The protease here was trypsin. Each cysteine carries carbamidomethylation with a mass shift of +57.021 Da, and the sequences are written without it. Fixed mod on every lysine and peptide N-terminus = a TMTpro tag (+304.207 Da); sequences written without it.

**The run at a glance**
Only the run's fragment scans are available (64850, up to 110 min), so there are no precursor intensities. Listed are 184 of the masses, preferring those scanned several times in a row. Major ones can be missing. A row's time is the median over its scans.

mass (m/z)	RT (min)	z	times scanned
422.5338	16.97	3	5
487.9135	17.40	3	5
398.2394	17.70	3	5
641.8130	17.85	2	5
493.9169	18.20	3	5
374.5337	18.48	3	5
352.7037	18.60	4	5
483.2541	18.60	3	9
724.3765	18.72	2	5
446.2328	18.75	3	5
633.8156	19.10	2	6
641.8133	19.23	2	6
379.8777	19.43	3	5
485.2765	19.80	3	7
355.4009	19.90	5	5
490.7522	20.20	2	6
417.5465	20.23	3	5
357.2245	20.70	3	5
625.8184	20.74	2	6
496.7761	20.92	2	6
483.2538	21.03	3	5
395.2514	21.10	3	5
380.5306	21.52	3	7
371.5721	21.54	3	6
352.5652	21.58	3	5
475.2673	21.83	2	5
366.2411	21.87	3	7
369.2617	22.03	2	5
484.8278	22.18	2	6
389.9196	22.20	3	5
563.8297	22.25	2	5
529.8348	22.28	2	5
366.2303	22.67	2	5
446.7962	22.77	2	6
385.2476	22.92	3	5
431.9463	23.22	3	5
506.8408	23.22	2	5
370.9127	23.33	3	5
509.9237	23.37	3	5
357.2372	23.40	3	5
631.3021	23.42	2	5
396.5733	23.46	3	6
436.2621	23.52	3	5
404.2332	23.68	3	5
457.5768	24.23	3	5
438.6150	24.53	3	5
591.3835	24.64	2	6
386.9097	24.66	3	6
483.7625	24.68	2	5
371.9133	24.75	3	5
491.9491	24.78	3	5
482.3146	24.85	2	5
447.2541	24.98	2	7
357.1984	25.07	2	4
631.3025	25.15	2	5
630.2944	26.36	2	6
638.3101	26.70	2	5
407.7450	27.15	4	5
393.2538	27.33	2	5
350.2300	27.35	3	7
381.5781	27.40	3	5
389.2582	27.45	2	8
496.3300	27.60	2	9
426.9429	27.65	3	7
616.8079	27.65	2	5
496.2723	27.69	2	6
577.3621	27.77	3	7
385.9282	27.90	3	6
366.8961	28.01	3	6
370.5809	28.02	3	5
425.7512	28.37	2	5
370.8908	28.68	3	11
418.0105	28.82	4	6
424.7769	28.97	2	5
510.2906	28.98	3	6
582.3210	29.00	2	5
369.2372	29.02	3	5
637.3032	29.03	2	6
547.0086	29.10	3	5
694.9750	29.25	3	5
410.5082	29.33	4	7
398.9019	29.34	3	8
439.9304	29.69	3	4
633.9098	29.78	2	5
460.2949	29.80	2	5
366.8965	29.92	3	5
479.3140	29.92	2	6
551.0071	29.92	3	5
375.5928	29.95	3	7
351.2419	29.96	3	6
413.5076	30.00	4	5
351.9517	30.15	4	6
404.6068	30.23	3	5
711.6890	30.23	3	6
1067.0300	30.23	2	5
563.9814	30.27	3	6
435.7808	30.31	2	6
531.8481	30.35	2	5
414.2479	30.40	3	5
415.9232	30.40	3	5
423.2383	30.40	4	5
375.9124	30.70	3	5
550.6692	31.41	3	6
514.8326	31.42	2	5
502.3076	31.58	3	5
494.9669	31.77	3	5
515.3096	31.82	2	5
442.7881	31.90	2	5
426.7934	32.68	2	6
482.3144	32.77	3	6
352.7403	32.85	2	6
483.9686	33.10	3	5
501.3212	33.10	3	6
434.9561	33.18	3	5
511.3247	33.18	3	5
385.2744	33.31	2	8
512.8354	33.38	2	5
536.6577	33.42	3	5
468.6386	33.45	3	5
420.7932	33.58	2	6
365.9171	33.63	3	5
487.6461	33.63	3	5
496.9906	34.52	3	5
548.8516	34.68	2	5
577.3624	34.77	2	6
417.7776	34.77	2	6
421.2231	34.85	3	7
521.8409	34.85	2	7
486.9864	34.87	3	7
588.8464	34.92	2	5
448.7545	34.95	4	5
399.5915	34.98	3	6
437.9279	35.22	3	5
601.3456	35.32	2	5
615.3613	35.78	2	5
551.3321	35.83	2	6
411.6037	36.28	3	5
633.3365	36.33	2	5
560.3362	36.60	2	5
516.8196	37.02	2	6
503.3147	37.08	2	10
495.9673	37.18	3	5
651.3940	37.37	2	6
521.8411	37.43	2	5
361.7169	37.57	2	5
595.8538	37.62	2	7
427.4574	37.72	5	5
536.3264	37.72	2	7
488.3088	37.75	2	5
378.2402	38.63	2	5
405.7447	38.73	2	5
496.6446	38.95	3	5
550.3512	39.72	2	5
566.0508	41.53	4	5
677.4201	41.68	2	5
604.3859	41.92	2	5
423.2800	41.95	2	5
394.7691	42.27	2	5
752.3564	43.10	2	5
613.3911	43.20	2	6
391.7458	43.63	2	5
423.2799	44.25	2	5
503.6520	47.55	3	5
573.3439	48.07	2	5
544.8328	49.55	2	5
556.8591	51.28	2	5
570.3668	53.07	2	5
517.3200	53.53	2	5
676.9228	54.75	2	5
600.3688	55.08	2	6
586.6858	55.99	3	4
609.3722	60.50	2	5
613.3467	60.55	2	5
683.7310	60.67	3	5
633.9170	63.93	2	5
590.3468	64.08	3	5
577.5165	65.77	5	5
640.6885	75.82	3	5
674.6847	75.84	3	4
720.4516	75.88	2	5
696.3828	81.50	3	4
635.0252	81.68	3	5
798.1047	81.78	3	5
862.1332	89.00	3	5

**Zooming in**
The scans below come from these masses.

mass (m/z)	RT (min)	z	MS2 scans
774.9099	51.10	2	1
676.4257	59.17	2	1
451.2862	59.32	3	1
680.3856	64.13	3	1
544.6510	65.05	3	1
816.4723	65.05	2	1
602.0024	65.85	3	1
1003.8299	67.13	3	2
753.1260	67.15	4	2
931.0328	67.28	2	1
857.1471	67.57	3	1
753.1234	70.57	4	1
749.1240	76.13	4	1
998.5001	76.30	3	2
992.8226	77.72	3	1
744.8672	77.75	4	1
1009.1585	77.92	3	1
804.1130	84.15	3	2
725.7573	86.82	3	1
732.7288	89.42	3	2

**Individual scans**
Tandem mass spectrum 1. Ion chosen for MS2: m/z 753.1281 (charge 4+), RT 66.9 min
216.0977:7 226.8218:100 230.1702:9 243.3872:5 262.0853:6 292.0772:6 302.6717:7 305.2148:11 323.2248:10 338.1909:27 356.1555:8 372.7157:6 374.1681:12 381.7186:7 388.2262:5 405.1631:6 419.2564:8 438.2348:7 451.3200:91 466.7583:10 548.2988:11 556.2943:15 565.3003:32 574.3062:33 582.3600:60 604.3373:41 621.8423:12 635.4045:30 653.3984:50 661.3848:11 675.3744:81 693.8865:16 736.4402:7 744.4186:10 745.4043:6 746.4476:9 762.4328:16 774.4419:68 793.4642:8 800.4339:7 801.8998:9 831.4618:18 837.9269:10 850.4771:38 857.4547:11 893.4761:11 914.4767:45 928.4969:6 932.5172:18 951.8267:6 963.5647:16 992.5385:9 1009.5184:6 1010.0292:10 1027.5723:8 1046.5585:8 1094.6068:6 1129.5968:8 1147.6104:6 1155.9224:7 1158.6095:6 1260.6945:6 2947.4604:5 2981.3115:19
Hits:
1. NGQAVGTNTIGSSEACMLGGM[Oxidation]AMK	0.90
What each peak is: 451.3200 = y1, 675.3744 = b4, 774.4419 = b5, 582.3600 = y2, 653.3984 = y3, 914.4767 = y6, 604.3373 = b3, 850.4771 = y6-CH4SO, 831.4618 = b6, 932.5172 = b7, 963.5647 = y7-CH4SO, 374.1681 = int GTNT, 857.4547 = y5, 305.2148 = cleaved tag, 746.4476 = a5, 1129.5968 = b9-H2O, 419.2564 = b1, 1027.5723 = y7, 1046.5585 = b8, 736.4402 = y4-CH4SO, 216.0977 = int TN, 800.4339 = y4, 262.0853 = int GGM[Oxidation], 1260.6945 = b10, 292.0772 = int CM, 1147.6104 = b9, 405.1631 = int CML, 1158.6095 = y8, 1094.6068 = y8-CH4SO

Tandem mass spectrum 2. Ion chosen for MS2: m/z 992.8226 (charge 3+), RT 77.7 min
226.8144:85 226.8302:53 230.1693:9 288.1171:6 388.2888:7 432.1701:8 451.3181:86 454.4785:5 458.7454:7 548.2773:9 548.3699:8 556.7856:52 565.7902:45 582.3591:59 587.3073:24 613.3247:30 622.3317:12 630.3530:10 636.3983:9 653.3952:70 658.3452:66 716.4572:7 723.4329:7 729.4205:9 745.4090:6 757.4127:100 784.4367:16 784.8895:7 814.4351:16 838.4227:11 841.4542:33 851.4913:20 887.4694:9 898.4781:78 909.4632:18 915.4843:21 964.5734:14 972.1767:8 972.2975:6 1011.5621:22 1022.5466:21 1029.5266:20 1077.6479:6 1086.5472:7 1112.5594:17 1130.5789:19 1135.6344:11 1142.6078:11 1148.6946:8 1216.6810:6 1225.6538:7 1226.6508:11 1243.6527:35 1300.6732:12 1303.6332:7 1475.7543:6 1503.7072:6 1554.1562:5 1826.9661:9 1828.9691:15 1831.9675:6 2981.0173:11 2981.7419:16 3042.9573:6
Hits:
1. N[Ammonia-loss]GQAVGTNTIGSSEACMLGGMAMK	0.50
2. NGQ[Ammonia-loss]AVGTNTIGSSEACMLGGMAMK	0.25
3. something else	0.25
Localization is not certain.
What each peak is (best match): 757.4127 = b5, 451.3181 = y1, 898.4781 = y6, 653.3952 = y3, 658.3452 = b4, 582.3591 = y2, 1243.6527 = b10, 841.4542 = y5, 587.3073 = b3, 1011.5621 = y7, 915.4843 = b7, 1029.5266 = b8, 1130.5789 = b9, 1112.5594 = b9-H2O, 784.4367 = y4, 814.4351 = b6, 1300.6732 = b11, 1142.6078 = y8, 630.3530 = a4, 729.4205 = a5, 1225.6538 = b10-H2O, 288.1171 = int SEA

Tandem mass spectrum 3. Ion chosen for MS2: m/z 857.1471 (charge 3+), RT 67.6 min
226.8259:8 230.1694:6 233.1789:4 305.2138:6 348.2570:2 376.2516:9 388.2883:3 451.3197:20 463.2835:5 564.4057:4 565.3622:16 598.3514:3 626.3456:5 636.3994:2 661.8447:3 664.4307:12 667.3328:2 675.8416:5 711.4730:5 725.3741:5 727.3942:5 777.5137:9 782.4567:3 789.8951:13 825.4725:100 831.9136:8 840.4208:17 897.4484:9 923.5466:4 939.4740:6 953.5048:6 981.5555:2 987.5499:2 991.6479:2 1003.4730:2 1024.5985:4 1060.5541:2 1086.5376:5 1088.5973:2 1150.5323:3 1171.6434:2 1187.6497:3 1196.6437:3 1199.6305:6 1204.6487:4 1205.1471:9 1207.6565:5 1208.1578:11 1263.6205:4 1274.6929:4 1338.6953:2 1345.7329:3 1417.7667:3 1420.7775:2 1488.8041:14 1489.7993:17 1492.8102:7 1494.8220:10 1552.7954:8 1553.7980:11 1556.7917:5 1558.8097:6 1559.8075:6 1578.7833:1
Hits:
1. TQRPSTCNTVETLLVNK	0.99
What each peak is: 451.3197 = y1, 840.4208 = b12++, 565.3622 = y2, 789.8951 = b11++, 664.4307 = y3, 777.5137 = y4, 831.9136 = b12-NH3++, 953.5048 = b14++, 305.2138 = cleaved tag, 675.8416 = b9++, 725.3741 = b10++, 991.6479 = y6, 667.3328 = b9-NH3++, 1578.7833 = b11

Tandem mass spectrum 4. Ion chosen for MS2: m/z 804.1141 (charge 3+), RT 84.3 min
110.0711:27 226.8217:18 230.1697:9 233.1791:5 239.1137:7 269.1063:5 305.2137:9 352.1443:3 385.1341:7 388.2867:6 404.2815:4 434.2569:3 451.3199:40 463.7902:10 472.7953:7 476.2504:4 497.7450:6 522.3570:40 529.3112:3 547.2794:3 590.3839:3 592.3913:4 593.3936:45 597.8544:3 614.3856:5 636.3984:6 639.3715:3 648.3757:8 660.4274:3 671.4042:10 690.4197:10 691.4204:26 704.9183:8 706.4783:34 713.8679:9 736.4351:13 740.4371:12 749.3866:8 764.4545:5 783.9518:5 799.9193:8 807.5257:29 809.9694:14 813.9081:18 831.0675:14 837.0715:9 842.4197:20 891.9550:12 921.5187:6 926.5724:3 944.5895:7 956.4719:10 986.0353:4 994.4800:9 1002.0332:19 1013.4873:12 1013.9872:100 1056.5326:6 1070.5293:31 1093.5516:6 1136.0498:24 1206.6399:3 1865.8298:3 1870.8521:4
Hits:
1. EMN[Deamidated]GSLGVLAQQLQNAK	0.80
2. something else	0.20
What each peak is: 451.3199 = y1, 522.3570 = y2, 305.2137 = cleaved tag, 994.4800 = b7, 636.3984 = y3, 1093.5516 = b8, 764.4545 = y4, 434.2569 = b1, 1206.6399 = b9

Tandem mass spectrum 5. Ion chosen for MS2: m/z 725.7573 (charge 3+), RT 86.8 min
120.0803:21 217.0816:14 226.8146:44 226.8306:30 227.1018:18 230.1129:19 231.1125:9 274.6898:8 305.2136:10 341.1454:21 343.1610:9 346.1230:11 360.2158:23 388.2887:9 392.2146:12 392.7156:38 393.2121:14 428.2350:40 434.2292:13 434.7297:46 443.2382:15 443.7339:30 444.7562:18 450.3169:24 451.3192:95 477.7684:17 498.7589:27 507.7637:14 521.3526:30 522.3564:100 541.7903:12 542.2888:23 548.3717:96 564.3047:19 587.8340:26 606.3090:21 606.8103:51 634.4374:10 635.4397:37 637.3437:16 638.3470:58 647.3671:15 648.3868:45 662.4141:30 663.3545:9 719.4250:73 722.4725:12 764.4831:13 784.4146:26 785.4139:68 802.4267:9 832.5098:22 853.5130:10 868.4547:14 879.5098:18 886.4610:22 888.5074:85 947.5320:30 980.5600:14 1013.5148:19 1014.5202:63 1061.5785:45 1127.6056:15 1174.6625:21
Hits:
1. LTEALN[Deamidated]NLIPENPK	0.95
What each peak is: 548.3717 = y2, 451.3192 = y1, 888.5074 = y5, 719.4250 = b4, 1061.5785 = b7, 648.3868 = b3, 662.4141 = y3, 947.5320 = b6, 832.5098 = b5, 1174.6625 = b8, 341.1454 = int PEN, 444.7562 = y5++, 305.2136 = cleaved tag, 343.1610 = int LN[Deamidated]N, 274.6898 = y2++

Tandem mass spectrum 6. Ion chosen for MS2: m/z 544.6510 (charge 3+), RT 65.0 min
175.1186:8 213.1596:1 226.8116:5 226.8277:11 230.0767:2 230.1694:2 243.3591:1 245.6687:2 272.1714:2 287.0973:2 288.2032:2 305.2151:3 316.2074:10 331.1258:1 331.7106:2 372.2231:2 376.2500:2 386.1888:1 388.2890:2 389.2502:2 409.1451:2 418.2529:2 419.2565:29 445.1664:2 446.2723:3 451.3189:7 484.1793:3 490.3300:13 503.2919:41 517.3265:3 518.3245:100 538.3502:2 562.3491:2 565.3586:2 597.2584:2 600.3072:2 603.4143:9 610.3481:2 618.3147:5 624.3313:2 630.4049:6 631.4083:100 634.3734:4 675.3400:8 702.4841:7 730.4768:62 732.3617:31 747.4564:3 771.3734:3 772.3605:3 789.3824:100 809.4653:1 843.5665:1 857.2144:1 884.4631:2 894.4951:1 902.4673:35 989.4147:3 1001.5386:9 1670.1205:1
Hits:
1. NVLVIGGGDGGTIR	0.99
What each peak is: 518.3245 = b2, 631.4083 = b3, 789.3824 = y9, 730.4768 = b4, 503.2919 = y5, 902.4673 = y10, 732.3617 = y8, 419.2565 = b1, 490.3300 = a2, 1001.5386 = y11, 603.4143 = a3, 675.3400 = y7, 175.1186 = y1, 702.4841 = a4, 618.3147 = y6, 446.2723 = y4, 305.2151 = cleaved tag, 772.3605 = y9-NH3, 771.3734 = y9-H2O, 287.0973 = int GGGD, 288.2032 = y2, 230.0767 = int GGD, 372.2231 = y3-NH3, 884.4631 = y10-H2O, 600.3072 = y6-H2O, 389.2502 = y3, 386.1888 = y9-H2O++, 213.1596 = int VL, 331.1258 = int DGGT, 843.5665 = b5

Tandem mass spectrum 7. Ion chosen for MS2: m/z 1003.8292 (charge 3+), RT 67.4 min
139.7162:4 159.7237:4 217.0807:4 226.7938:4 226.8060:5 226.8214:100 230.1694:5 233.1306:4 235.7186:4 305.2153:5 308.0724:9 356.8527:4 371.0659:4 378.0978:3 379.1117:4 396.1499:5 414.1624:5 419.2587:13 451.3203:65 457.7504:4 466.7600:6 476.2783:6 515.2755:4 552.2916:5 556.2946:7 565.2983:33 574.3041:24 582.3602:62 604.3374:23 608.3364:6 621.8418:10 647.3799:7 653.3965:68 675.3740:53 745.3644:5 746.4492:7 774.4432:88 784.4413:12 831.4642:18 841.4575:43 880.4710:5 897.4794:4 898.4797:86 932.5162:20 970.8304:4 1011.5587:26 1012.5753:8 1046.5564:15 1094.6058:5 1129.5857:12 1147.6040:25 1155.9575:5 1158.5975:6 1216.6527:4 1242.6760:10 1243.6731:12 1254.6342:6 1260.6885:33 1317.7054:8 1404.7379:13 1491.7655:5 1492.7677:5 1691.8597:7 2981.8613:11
The same neutral mass as scan 1, at another charge. A modification may sit on another residue here, which would move the fragments between the two sites. Recurring here: scan 1's b7, b8, b9, b10, y1, y2, y3 and y8.
Hits:
1. NGQAVGTNTIGSSEACM[Oxidation]LGGMAMK	0.99
What each peak is: 774.4432 = b5, 898.4797 = y6, 653.3965 = y3, 451.3203 = y1, 582.3602 = y2, 675.3740 = b4, 841.4575 = y5, 1260.6885 = b10, 1011.5587 = y7, 1147.6040 = b9, 604.3374 = b3, 932.5162 = b7, 831.4642 = b6, 1046.5564 = b8, 1404.7379 = b12, 419.2587 = b1, 1243.6731 = b10-NH3, 784.4413 = y4, 1129.5857 = b9-H2O, 1242.6760 = b10-H2O, 308.0724 = int CM[Oxidation], 1317.7054 = b11, 1691.8597 = b15, 746.4492 = a5, 647.3799 = a4, 1158.5975 = y8, 476.2783 = b2, 1254.6342 = y9-CH4SO, 1492.7677 = b13 M+1, 1094.6058 = y8-CH4SO, 305.2153 = cleaved tag, 1491.7655 = b13, 217.0807 = int SE, 379.1117 = int ACM[Oxidation]

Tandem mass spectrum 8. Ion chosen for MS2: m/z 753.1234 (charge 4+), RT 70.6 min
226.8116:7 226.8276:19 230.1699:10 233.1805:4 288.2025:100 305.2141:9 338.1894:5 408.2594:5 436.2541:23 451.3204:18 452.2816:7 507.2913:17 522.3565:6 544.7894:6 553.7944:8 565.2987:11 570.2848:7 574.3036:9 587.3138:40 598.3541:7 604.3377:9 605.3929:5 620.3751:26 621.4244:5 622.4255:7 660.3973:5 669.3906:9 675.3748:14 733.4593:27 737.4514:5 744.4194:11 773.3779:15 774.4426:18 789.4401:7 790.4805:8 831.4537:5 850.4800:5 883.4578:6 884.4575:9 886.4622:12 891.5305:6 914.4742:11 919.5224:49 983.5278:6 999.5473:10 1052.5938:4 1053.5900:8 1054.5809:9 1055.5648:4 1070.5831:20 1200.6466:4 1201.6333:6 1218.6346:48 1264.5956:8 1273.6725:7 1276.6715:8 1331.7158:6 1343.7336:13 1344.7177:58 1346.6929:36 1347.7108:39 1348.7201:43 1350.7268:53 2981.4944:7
Same neutral mass as scan 7, in a different charge state, but 3 min later. A modification may sit on another residue here, which would move the fragments between the two sites. Shared peaks include scan 7's b3, b4, b5 and y1.
Hits:
1. NGQAVGTNTIGSSEACMLGGMAM[Oxidation]K	0.90
What each peak is: 587.3138 = b3-NH3, 774.4426 = b5, 451.3204 = y1, 675.3748 = b4, 914.4742 = y6, 604.3377 = b3, 305.2141 = cleaved tag, 669.3906 = y3, 598.3541 = y2, 850.4800 = y6-CH4SO, 605.3929 = y3-CH4SO
Likely interfering peptide: MALIGEPSDLR, charge 2, m/z 753.42; its peaks: 288.2025 = y2, 507.2913 = b2, 620.3751 = b3, 733.4593 = b4, 773.3779 = y7, 790.4805 = b5, 886.4622 = y8, 919.5224 = b6, 999.5473 = y9, 1070.5831 = y10, 1218.6346 = b9, 1331.7158 = b10

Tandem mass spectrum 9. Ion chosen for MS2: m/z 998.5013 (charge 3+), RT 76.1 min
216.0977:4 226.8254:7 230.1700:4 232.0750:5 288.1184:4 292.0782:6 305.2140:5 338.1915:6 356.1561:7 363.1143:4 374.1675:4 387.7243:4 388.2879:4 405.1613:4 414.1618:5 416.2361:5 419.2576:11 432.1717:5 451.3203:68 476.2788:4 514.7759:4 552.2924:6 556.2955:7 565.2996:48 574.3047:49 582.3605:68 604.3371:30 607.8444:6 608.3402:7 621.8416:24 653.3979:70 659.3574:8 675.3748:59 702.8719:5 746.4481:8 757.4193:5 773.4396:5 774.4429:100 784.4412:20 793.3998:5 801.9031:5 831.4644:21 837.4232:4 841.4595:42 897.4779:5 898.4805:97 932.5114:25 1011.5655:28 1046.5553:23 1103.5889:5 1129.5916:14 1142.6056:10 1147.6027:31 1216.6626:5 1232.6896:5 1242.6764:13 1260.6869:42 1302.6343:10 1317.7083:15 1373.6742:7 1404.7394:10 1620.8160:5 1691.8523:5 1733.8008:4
Against scan 8, this peptide measures about 15.98 Da lighter. Recurring here: that scan's b3, b4, b5 and y1. Moved by the same mass: scan 8's y2 to 582.3605, y3 to 653.3979, y6 to 898.4805.
Hits:
1. NGQAVGTNTIGSSEACMLGGMAMK	0.99
What each peak is: 774.4429 = b5, 898.4805 = y6, 653.3979 = y3, 582.3605 = y2, 451.3203 = y1, 675.3748 = b4, 1260.6869 = b10, 841.4595 = y5, 1147.6027 = b9, 604.3371 = b3, 1011.5655 = y7, 932.5114 = b7, 1046.5553 = b8, 831.4644 = b6, 784.4412 = y4, 1317.7083 = b11, 1129.5916 = b9-H2O, 1242.6764 = b10-H2O, 419.2576 = b1, 1302.6343 = y9, 1142.6056 = y8, 1404.7394 = b12, 746.4481 = a5, 1373.6742 = y10, 292.0782 = int CM, 1620.8160 = b14, 1232.6896 = a10, 232.0750 = int AC, 305.2140 = cleaved tag, 757.4193 = b5-NH3, 1691.8523 = b15, 1733.8008 = y14, 405.1613 = int CML, 288.1184 = int SEA, 374.1675 = int GTNT, 476.2788 = b2, 216.0977 = int TN, 363.1143 = int ACM

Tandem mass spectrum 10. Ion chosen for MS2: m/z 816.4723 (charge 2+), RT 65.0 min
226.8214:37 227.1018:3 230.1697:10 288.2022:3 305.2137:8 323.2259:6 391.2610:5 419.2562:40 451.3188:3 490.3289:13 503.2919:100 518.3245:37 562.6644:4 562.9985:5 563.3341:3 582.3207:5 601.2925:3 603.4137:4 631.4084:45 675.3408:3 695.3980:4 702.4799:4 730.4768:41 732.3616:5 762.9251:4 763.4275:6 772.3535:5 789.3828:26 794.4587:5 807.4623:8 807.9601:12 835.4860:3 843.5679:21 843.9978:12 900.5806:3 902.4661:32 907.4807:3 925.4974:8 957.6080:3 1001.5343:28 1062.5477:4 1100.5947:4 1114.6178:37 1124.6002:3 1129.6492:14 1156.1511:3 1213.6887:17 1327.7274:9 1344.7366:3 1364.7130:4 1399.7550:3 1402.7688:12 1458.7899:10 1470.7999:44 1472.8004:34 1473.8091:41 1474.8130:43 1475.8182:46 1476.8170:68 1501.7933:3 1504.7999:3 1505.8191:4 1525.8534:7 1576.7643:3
Same neutral mass as scan 6, at another charge and at about the same time. Shared peaks include scan 6's b5, y2, y5, y7, y8, y9, y10 and y11.
Hits:
1. NVLVIGGGDGGTIR	0.99
What each peak is: 503.2919 = y5, 631.4084 = b3, 730.4768 = b4, 419.2562 = b1, 1114.6178 = y12, 518.3245 = b2, 902.4661 = y10, 1001.5343 = y11, 789.3828 = y9, 843.5679 = b5, 1213.6887 = y13, 1129.6492 = b9, 490.3289 = a2, 807.9601 = precursor-NH3++, 305.2137 = cleaved tag, 807.4623 = precursor-H2O++, 772.3535 = y9-NH3, 732.3616 = y8, 391.2610 = a1, 702.4799 = a4, 603.4137 = a3, 1344.7366 = b12, 957.6080 = b7, 900.5806 = b6, 675.3408 = y7, 601.2925 = y6-NH3, 288.2022 = y2

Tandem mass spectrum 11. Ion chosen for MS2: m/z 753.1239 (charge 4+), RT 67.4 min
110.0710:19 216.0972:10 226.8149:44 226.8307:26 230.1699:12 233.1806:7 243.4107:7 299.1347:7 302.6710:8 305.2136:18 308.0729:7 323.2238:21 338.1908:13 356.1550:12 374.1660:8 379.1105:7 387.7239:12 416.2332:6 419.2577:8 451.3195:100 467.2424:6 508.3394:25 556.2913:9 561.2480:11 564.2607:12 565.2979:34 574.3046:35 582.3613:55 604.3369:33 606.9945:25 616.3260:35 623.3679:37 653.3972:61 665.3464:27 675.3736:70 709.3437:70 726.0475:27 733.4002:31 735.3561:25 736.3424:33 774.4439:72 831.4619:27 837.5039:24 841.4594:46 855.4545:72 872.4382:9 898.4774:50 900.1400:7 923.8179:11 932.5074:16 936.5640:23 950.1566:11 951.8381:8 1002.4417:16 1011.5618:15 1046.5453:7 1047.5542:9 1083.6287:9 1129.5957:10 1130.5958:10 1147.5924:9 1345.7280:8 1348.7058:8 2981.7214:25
Same neutral mass as scan 7, in a different charge state and at about the same time. Recurring here: that scan's b8, b9, y1, y2, y3, y5, y6 and y7.
Hits:
1. NGQAVGTNTIGSSEACM[Oxidation]LGGMAMK	0.99
What each peak is: 451.3195 = y1, 774.4439 = b5, 675.3736 = b4, 653.3972 = y3, 582.3613 = y2, 898.4774 = y6, 841.4594 = y5, 604.3369 = b3, 831.4619 = b6, 305.2136 = cleaved tag, 932.5074 = b7, 1011.5618 = y7, 1130.5958 = b9-H2O M+1, 1129.5957 = b9-H2O, 1147.5924 = b9, 419.2577 = b1, 374.1660 = int GTNT, 379.1105 = int ACM[Oxidation], 1046.5453 = b8

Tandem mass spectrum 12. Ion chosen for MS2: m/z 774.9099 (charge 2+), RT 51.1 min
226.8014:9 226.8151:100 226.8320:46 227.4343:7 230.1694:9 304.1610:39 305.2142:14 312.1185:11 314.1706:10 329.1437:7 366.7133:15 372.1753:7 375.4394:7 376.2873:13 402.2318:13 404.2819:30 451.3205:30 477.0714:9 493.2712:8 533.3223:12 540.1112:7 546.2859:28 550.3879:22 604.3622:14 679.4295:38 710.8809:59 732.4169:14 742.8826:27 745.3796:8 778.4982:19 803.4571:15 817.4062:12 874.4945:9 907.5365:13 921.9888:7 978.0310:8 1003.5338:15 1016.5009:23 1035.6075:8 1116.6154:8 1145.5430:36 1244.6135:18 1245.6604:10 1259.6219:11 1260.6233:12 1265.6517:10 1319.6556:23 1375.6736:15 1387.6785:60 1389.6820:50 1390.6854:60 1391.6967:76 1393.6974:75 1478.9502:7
Hits:
1. VQ[Deamidated]AQAAELEER	0.99
What each peak is: 304.1610 = y2, 1145.5430 = y10, 404.2819 = b1, 546.2859 = y4, 1016.5009 = y9, 803.4571 = b5, 1003.5338 = b7, 604.3622 = b3, 732.4169 = b4, 305.2142 = cleaved tag, 376.2873 = a1, 817.4062 = y7, 533.3223 = b2, 1245.6604 = b9, 314.1706 = int AEL, 874.4945 = b6, 1116.6154 = b8, 372.1753 = int ELE, 329.1437 = int Q[Deamidated]AQ

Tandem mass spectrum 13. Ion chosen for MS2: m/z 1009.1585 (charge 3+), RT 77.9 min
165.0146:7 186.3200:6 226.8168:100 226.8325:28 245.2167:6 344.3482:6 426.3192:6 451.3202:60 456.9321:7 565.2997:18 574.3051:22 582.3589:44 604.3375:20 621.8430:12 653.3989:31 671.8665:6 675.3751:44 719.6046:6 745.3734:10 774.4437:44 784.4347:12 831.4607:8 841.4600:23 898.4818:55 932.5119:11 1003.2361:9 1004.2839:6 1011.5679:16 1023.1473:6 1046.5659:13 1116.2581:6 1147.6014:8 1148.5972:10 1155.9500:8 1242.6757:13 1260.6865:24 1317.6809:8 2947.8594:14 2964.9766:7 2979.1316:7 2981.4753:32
Against scan 1, this peptide measures about 15.97 Da heavier. The peaks in common include that scan's b5, b6, b7, b9, b10, y1, y2 and y3.
Hits:
1. NGQAVGTNTIGSSEACM[Oxidation]LGGM[Oxidation]AMK	0.90
What each peak is: 451.3202 = y1, 675.3751 = b4, 582.3589 = y2, 774.4437 = b5, 653.3989 = y3, 1260.6865 = b10, 604.3375 = b3, 1242.6757 = b10-H2O, 932.5119 = b7, 1148.5972 = b9 M+1, 1147.6014 = b9, 831.4607 = b6

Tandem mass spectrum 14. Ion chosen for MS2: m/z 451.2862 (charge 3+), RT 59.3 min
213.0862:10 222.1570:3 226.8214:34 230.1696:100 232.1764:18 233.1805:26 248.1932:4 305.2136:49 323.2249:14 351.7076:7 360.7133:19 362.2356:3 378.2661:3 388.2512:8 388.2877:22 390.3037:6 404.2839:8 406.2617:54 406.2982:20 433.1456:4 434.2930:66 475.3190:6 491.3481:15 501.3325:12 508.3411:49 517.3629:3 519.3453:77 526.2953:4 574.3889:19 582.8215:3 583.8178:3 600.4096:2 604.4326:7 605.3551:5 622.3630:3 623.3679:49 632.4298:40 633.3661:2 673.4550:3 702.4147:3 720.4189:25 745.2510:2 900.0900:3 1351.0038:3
Hits:
1. TILPDGK	0.99
What each peak is: 519.3453 = b2, 434.2930 = y1-NH3, 406.2617 = b1, 508.3411 = y2, 623.3679 = y3, 305.2136 = cleaved tag, 632.4298 = b3, 720.4189 = y4, 360.7133 = y4++, 491.3481 = a2, 501.3325 = b2-H2O, 213.0862 = int PD, 604.4326 = a3, 351.7076 = y4-H2O++, 605.3551 = y3-H2O, 702.4147 = y4-H2O, 378.2661 = a1

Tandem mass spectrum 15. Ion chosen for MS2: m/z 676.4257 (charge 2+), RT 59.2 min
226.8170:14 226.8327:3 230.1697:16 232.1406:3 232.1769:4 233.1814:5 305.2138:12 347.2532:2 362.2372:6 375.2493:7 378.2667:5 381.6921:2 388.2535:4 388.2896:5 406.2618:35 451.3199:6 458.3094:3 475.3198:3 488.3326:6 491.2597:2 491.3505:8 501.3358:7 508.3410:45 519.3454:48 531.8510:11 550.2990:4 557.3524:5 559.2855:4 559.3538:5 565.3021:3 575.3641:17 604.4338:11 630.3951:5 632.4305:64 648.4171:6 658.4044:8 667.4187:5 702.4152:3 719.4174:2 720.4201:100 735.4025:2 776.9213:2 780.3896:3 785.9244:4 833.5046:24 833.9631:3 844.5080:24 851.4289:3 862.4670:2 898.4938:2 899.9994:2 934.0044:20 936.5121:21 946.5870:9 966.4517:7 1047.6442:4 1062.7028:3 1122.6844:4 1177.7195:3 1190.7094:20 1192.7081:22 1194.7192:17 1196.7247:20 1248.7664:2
Same neutral mass as scan 14, at another charge and at about the same time. Recurring here: that scan's b1, b2, b3, y2 and y4.
Hits:
1. TILPDGK	0.98
What each peak is: 720.4201 = y4, 632.4305 = b3, 519.3454 = b2, 508.3410 = y2, 406.2618 = b1, 833.5046 = y5, 844.5080 = b5, 305.2138 = cleaved tag, 604.4338 = a3, 946.5870 = y6, 491.3505 = a2, 501.3358 = b2-H2O, 451.3199 = y1, 667.4187 = precursor-H2O++, 378.2667 = a1, 702.4152 = y4-H2O

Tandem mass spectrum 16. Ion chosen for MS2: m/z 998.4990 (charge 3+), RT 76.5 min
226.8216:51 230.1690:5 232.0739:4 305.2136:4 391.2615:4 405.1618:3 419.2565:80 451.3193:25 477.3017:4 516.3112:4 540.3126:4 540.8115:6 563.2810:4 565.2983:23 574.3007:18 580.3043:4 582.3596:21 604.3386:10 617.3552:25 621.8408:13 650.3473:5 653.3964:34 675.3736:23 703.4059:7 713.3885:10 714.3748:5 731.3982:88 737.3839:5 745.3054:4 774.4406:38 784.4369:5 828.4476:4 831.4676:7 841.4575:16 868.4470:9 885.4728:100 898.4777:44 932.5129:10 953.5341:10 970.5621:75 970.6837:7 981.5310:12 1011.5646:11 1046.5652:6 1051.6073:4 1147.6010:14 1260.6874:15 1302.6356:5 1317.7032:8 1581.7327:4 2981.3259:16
Same precursor as scan 9 and at about the same time. Shared peaks include scan 9's y1, y2, y3, y4, y5, y6, y7 and y9.
Hits:
1. NGQAVGTNTIGSSEACMLGGMAMK	0.99
What each peak is: 419.2565 = b1, 898.4777 = y6, 774.4406 = b5, 653.3964 = y3, 451.3193 = y1, 675.3736 = b4, 582.3596 = y2, 841.4575 = y5, 1260.6874 = b10, 1147.6010 = b9, 1011.5646 = y7, 932.5129 = b7, 604.3386 = b3, 1317.7032 = b11, 831.4676 = b6, 784.4369 = y4, 1302.6356 = y9, 232.0739 = int AC, 391.2615 = a1, 305.2136 = cleaved tag, 405.1618 = int CML

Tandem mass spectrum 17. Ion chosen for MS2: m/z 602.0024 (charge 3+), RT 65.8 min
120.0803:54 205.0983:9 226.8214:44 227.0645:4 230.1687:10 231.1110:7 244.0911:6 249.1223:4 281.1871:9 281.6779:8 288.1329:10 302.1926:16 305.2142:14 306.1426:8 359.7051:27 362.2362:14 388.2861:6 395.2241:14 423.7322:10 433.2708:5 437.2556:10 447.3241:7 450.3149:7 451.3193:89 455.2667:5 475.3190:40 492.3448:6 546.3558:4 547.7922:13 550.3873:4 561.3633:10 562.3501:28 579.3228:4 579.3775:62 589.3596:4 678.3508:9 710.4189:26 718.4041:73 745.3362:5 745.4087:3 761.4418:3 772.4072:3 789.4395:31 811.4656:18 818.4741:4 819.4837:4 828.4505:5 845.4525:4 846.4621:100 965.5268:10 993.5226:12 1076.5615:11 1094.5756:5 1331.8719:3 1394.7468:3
Hits:
1. GLQDAGFTMQK	0.99
What each peak is: 846.4621 = b6, 451.3193 = y1, 718.4041 = b4, 579.3775 = y2, 120.0803 = imm. F, 475.3190 = b2, 789.4395 = b5, 562.3501 = y2-NH3, 710.4189 = y3, 811.4656 = y4, 305.2142 = cleaved tag, 362.2362 = b1, 993.5226 = b7, 1076.5615 = b8-H2O, 561.3633 = y2-H2O, 288.1329 = int GFT-H2O, 205.0983 = int GF, 306.1426 = int GFT, 281.6779 = y2-NH3++, 231.1110 = int FT-H2O, 447.3241 = a2, 244.0911 = int QD, 828.4505 = b6-H2O, 1094.5756 = b8, 249.1223 = int FT, 772.4072 = b5-NH3, 761.4418 = a5

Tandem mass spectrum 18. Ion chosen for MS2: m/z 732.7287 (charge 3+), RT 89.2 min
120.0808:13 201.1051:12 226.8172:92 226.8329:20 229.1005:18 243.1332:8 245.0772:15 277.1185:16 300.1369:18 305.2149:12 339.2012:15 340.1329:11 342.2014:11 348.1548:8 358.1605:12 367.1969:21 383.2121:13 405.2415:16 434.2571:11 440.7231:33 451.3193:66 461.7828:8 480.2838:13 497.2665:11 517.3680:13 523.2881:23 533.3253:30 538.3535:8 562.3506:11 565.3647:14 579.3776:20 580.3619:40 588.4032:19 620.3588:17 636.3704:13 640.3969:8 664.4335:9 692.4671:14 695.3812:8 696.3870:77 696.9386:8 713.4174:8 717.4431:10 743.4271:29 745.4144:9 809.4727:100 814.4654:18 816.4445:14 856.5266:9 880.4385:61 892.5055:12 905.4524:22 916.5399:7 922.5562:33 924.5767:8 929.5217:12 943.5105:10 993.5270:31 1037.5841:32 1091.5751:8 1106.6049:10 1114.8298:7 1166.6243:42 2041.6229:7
Hits:
1. AM[Oxidation]IEDLIFEAYEK	0.99
What each peak is: 451.3193 = y1, 880.4385 = b5, 580.3619 = y2, 993.5270 = b6, 743.4271 = y3, 523.2881 = b2, 814.4654 = y4, 816.4445 = b5-CH4SO, 120.0808 = imm. F, 636.3704 = b3, 358.1605 = int IED, 305.2149 = cleaved tag, 929.5217 = b6-CH4SO, 342.2014 = int DLI, 562.3506 = y2-H2O, 1106.6049 = b7, 943.5105 = y5, 348.1548 = int FEA

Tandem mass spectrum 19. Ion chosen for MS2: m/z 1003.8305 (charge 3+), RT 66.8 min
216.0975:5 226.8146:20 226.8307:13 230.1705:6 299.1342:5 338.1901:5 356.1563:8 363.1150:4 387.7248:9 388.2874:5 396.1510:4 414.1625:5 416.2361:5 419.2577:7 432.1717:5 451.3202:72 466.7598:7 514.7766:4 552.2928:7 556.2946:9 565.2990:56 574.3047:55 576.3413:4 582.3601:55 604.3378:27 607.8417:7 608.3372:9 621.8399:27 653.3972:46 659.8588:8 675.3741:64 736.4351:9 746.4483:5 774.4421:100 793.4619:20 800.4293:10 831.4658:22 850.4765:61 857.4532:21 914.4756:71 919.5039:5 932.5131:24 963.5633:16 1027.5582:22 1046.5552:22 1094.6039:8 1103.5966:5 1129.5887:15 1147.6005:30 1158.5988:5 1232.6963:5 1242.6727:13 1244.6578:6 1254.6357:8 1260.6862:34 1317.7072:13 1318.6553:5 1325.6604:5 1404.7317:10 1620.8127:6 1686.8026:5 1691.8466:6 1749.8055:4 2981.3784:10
The same neutral mass as scan 11, at another charge. A modification may sit on another residue here, which would move the fragments between the two sites. Shared peaks include that scan's b5, b6, b7, b8, b9, y1, y2 and y3.
Hits:
1. NGQAVGTNTIGSSEACMLGGM[Oxidation]AMK	0.99
What each peak is: 774.4421 = b5, 451.3202 = y1, 914.4756 = y6, 675.3741 = b4, 850.4765 = y6-CH4SO, 582.3601 = y2, 653.3972 = y3, 1260.6862 = b10, 1147.6005 = b9, 604.3378 = b3, 932.5131 = b7, 831.4658 = b6, 1046.5552 = b8, 1027.5582 = y7, 857.4532 = y5, 963.5633 = y7-CH4SO, 1129.5887 = b9-H2O, 1242.6727 = b10-H2O, 1317.7072 = b11, 800.4293 = y4, 1404.7317 = b12, 736.4351 = y4-CH4SO, 1094.6039 = y8-CH4SO, 1254.6357 = y9-CH4SO, 419.2577 = b1, 1691.8466 = b15, 1620.8127 = b14, 1158.5988 = y8, 1232.6963 = a10, 746.4483 = a5, 1325.6604 = y10-CH4SO, 216.0975 = int TN, 576.3413 = a3, 363.1150 = int ACM, 1749.8055 = y14

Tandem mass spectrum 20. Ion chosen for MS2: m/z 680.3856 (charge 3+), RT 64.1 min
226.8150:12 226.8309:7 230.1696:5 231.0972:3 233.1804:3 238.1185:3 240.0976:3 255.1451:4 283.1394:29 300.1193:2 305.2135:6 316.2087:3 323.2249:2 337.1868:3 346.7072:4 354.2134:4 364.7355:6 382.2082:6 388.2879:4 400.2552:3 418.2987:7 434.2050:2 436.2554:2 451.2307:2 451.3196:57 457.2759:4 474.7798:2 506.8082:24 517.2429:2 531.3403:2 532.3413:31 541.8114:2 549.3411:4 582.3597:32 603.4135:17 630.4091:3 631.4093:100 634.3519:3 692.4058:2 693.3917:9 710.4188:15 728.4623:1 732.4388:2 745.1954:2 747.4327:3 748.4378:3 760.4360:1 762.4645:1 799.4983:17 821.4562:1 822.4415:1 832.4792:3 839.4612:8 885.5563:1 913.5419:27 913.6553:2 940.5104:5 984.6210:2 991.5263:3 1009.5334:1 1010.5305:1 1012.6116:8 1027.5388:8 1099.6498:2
Hits:
1. LNVPANVSTEQMK	0.99
What each peak is: 631.4093 = b3, 451.3196 = y1, 582.3597 = y2, 532.3413 = b2, 283.1394 = int PAN, 913.5419 = b6, 799.4983 = b5, 603.4135 = a3, 710.4188 = y3, 693.3917 = y3-NH3, 839.4612 = y4, 1027.5388 = y6, 1012.6116 = b7, 418.2987 = b1, 382.2082 = int NVPA, 305.2135 = cleaved tag, 940.5104 = y5, 231.0972 = int TE, 1099.6498 = b8, 692.4058 = y3-H2O, 984.6210 = a7, 822.4415 = y4-NH3, 1010.5305 = y6-H2O M+1, 728.4623 = b4, 1009.5334 = y6-H2O, 821.4562 = y4-H2O

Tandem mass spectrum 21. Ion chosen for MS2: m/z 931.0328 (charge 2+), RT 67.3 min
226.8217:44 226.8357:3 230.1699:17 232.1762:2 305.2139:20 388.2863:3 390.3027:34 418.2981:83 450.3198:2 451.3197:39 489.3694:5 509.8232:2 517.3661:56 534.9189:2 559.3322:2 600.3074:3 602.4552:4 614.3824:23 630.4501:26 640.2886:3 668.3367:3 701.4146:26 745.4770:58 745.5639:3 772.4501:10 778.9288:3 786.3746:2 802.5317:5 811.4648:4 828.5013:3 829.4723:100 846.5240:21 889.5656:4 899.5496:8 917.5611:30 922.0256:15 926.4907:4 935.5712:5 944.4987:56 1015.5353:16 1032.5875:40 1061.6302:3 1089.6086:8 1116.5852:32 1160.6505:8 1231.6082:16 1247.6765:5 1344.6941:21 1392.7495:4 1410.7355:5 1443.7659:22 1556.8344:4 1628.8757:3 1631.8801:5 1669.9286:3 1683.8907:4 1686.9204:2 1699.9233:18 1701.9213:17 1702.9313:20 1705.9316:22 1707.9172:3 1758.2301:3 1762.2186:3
Hits:
1. IVLDTAN[Deamidated]GASYK	0.99
What each peak is: 829.4723 = y5, 418.2981 = b1, 745.4770 = b4, 517.3661 = b2, 944.4987 = y6, 1032.5875 = b7, 451.3197 = y1, 390.3027 = a1, 1116.5852 = y8, 917.5611 = b6, 701.4146 = y3, 630.4501 = b3, 614.3824 = y2, 1443.7659 = y11, 846.5240 = b5, 1344.6941 = y10, 305.2139 = cleaved tag, 1231.6082 = y9, 1015.5353 = y7, 922.0256 = precursor-H2O++, 772.4501 = y4, 1089.6086 = b8, 1160.6505 = b9, 899.5496 = b6-H2O, 1410.7355 = b11, 489.3694 = a2, 1247.6765 = b10, 811.4648 = y5-H2O, 889.5656 = a6, 926.4907 = y6-H2O, 602.4552 = a3

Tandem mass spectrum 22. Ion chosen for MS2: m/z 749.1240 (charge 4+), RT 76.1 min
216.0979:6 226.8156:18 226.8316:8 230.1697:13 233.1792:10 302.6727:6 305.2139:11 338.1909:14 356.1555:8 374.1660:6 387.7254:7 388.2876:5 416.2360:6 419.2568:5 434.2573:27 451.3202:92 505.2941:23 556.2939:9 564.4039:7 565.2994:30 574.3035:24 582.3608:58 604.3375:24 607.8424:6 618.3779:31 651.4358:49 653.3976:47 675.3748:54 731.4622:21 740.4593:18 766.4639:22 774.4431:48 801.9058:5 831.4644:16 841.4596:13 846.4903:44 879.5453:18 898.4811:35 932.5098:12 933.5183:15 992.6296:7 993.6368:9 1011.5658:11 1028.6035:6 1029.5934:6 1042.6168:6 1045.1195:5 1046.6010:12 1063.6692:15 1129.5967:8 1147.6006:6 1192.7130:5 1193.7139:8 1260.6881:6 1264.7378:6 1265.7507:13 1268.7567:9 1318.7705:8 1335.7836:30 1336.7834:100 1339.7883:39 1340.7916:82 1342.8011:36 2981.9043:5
Same neutral mass as scan 16, at another charge and at about the same time. Shared peaks include that scan's b9, b10, y1, y2, y3, y5, y6 and y7.
Hits:
1. NGQAVGTNTIGSSEACMLGGMAMK	0.99
What each peak is: 451.3202 = y1, 582.3608 = y2, 675.3748 = b4, 774.4431 = b5, 653.3976 = y3, 898.4811 = y6, 604.3375 = b3, 831.4644 = b6, 841.4596 = y5, 932.5098 = b7, 305.2139 = cleaved tag, 1011.5658 = y7, 1129.5967 = b9-H2O, 1260.6881 = b10, 374.1660 = int GTNT, 1147.6006 = b9, 419.2568 = b1
Likely interfering peptide: EALLDSLK, charge 2, m/z 748.96; its peaks: 505.2941 = b2, 564.4039 = y2, 618.3779 = b3, 651.4358 = y3, 731.4622 = b4, 766.4639 = y4, 846.4903 = b5, 879.5453 = y5, 933.5183 = b6, 992.6296 = y6, 1046.6010 = b7, 1063.6692 = y7

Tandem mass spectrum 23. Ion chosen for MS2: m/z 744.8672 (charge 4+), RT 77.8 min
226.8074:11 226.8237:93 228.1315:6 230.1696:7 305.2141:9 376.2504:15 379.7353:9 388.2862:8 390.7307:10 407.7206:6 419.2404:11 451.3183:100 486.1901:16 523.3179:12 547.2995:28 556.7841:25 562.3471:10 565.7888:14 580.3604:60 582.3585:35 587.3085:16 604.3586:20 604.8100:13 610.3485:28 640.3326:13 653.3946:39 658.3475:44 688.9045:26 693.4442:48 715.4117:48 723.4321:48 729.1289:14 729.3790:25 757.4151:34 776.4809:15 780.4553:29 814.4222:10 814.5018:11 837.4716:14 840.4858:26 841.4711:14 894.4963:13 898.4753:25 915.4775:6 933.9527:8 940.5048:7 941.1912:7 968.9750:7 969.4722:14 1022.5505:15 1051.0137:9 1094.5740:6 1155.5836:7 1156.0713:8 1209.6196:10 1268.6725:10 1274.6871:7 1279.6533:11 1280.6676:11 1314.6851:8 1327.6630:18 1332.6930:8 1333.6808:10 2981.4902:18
Hits:
1. N[Ammonia-loss]GQAVGTNTIGSSEACMLGGMAMK	0.25
2. NGQ[Ammonia-loss]AVGTNTIGSSEACMLGGMAMK	0.15
3. something else	0.60
Localization is not certain.
What each peak is (best match): 451.3183 = y1, 658.3475 = b4, 653.3946 = y3, 582.3585 = y2, 757.4151 = b5, 898.4753 = y6, 587.3085 = b3, 640.3326 = b4-H2O, 814.4222 = b6, 305.2141 = cleaved tag, 228.1315 = int AVG, 915.4775 = b7

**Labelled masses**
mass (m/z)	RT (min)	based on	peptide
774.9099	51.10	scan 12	VQ[Deamidated]AQAAELEER
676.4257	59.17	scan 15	TILPDGK
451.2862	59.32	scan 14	TILPDGK
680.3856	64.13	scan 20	LNVPANVSTEQMK
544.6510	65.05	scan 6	NVLVIGGGDGGTIR
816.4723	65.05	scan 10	NVLVIGGGDGGTIR
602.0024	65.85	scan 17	GLQDAGFTMQK
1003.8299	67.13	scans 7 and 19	NGQAVGTNTIGSSEACM[Oxidation]LGGMAMK
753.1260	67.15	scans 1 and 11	NGQAVGTNTIGSSEACM[Oxidation]LGGMAMK
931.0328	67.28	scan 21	IVLDTAN[Deamidated]GASYK
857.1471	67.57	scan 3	TQRPSTCNTVETLLVNK
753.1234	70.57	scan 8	NGQAVGTNTIGSSEACMLGGMAM[Oxidation]K
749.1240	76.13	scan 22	NGQAVGTNTIGSSEACMLGGMAMK
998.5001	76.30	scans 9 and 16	NGQAVGTNTIGSSEACMLGGMAMK
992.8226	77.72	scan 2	N[Ammonia-loss]GQAVGTNTIGSSEACMLGGMAMK (only a guess)
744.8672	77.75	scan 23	N[Ammonia-loss]GQAVGTNTIGSSEACMLGGMAMK (only a guess)
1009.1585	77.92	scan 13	NGQAVGTNTIGSSEACM[Oxidation]LGGM[Oxidation]AMK
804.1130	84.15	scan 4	EMN[Deamidated]GSLGVLAQQLQNAK (uncertain)
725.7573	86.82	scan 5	LTEALN[Deamidated]NLIPENPK
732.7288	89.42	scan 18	AM[Oxidation]IEDLIFEAYEK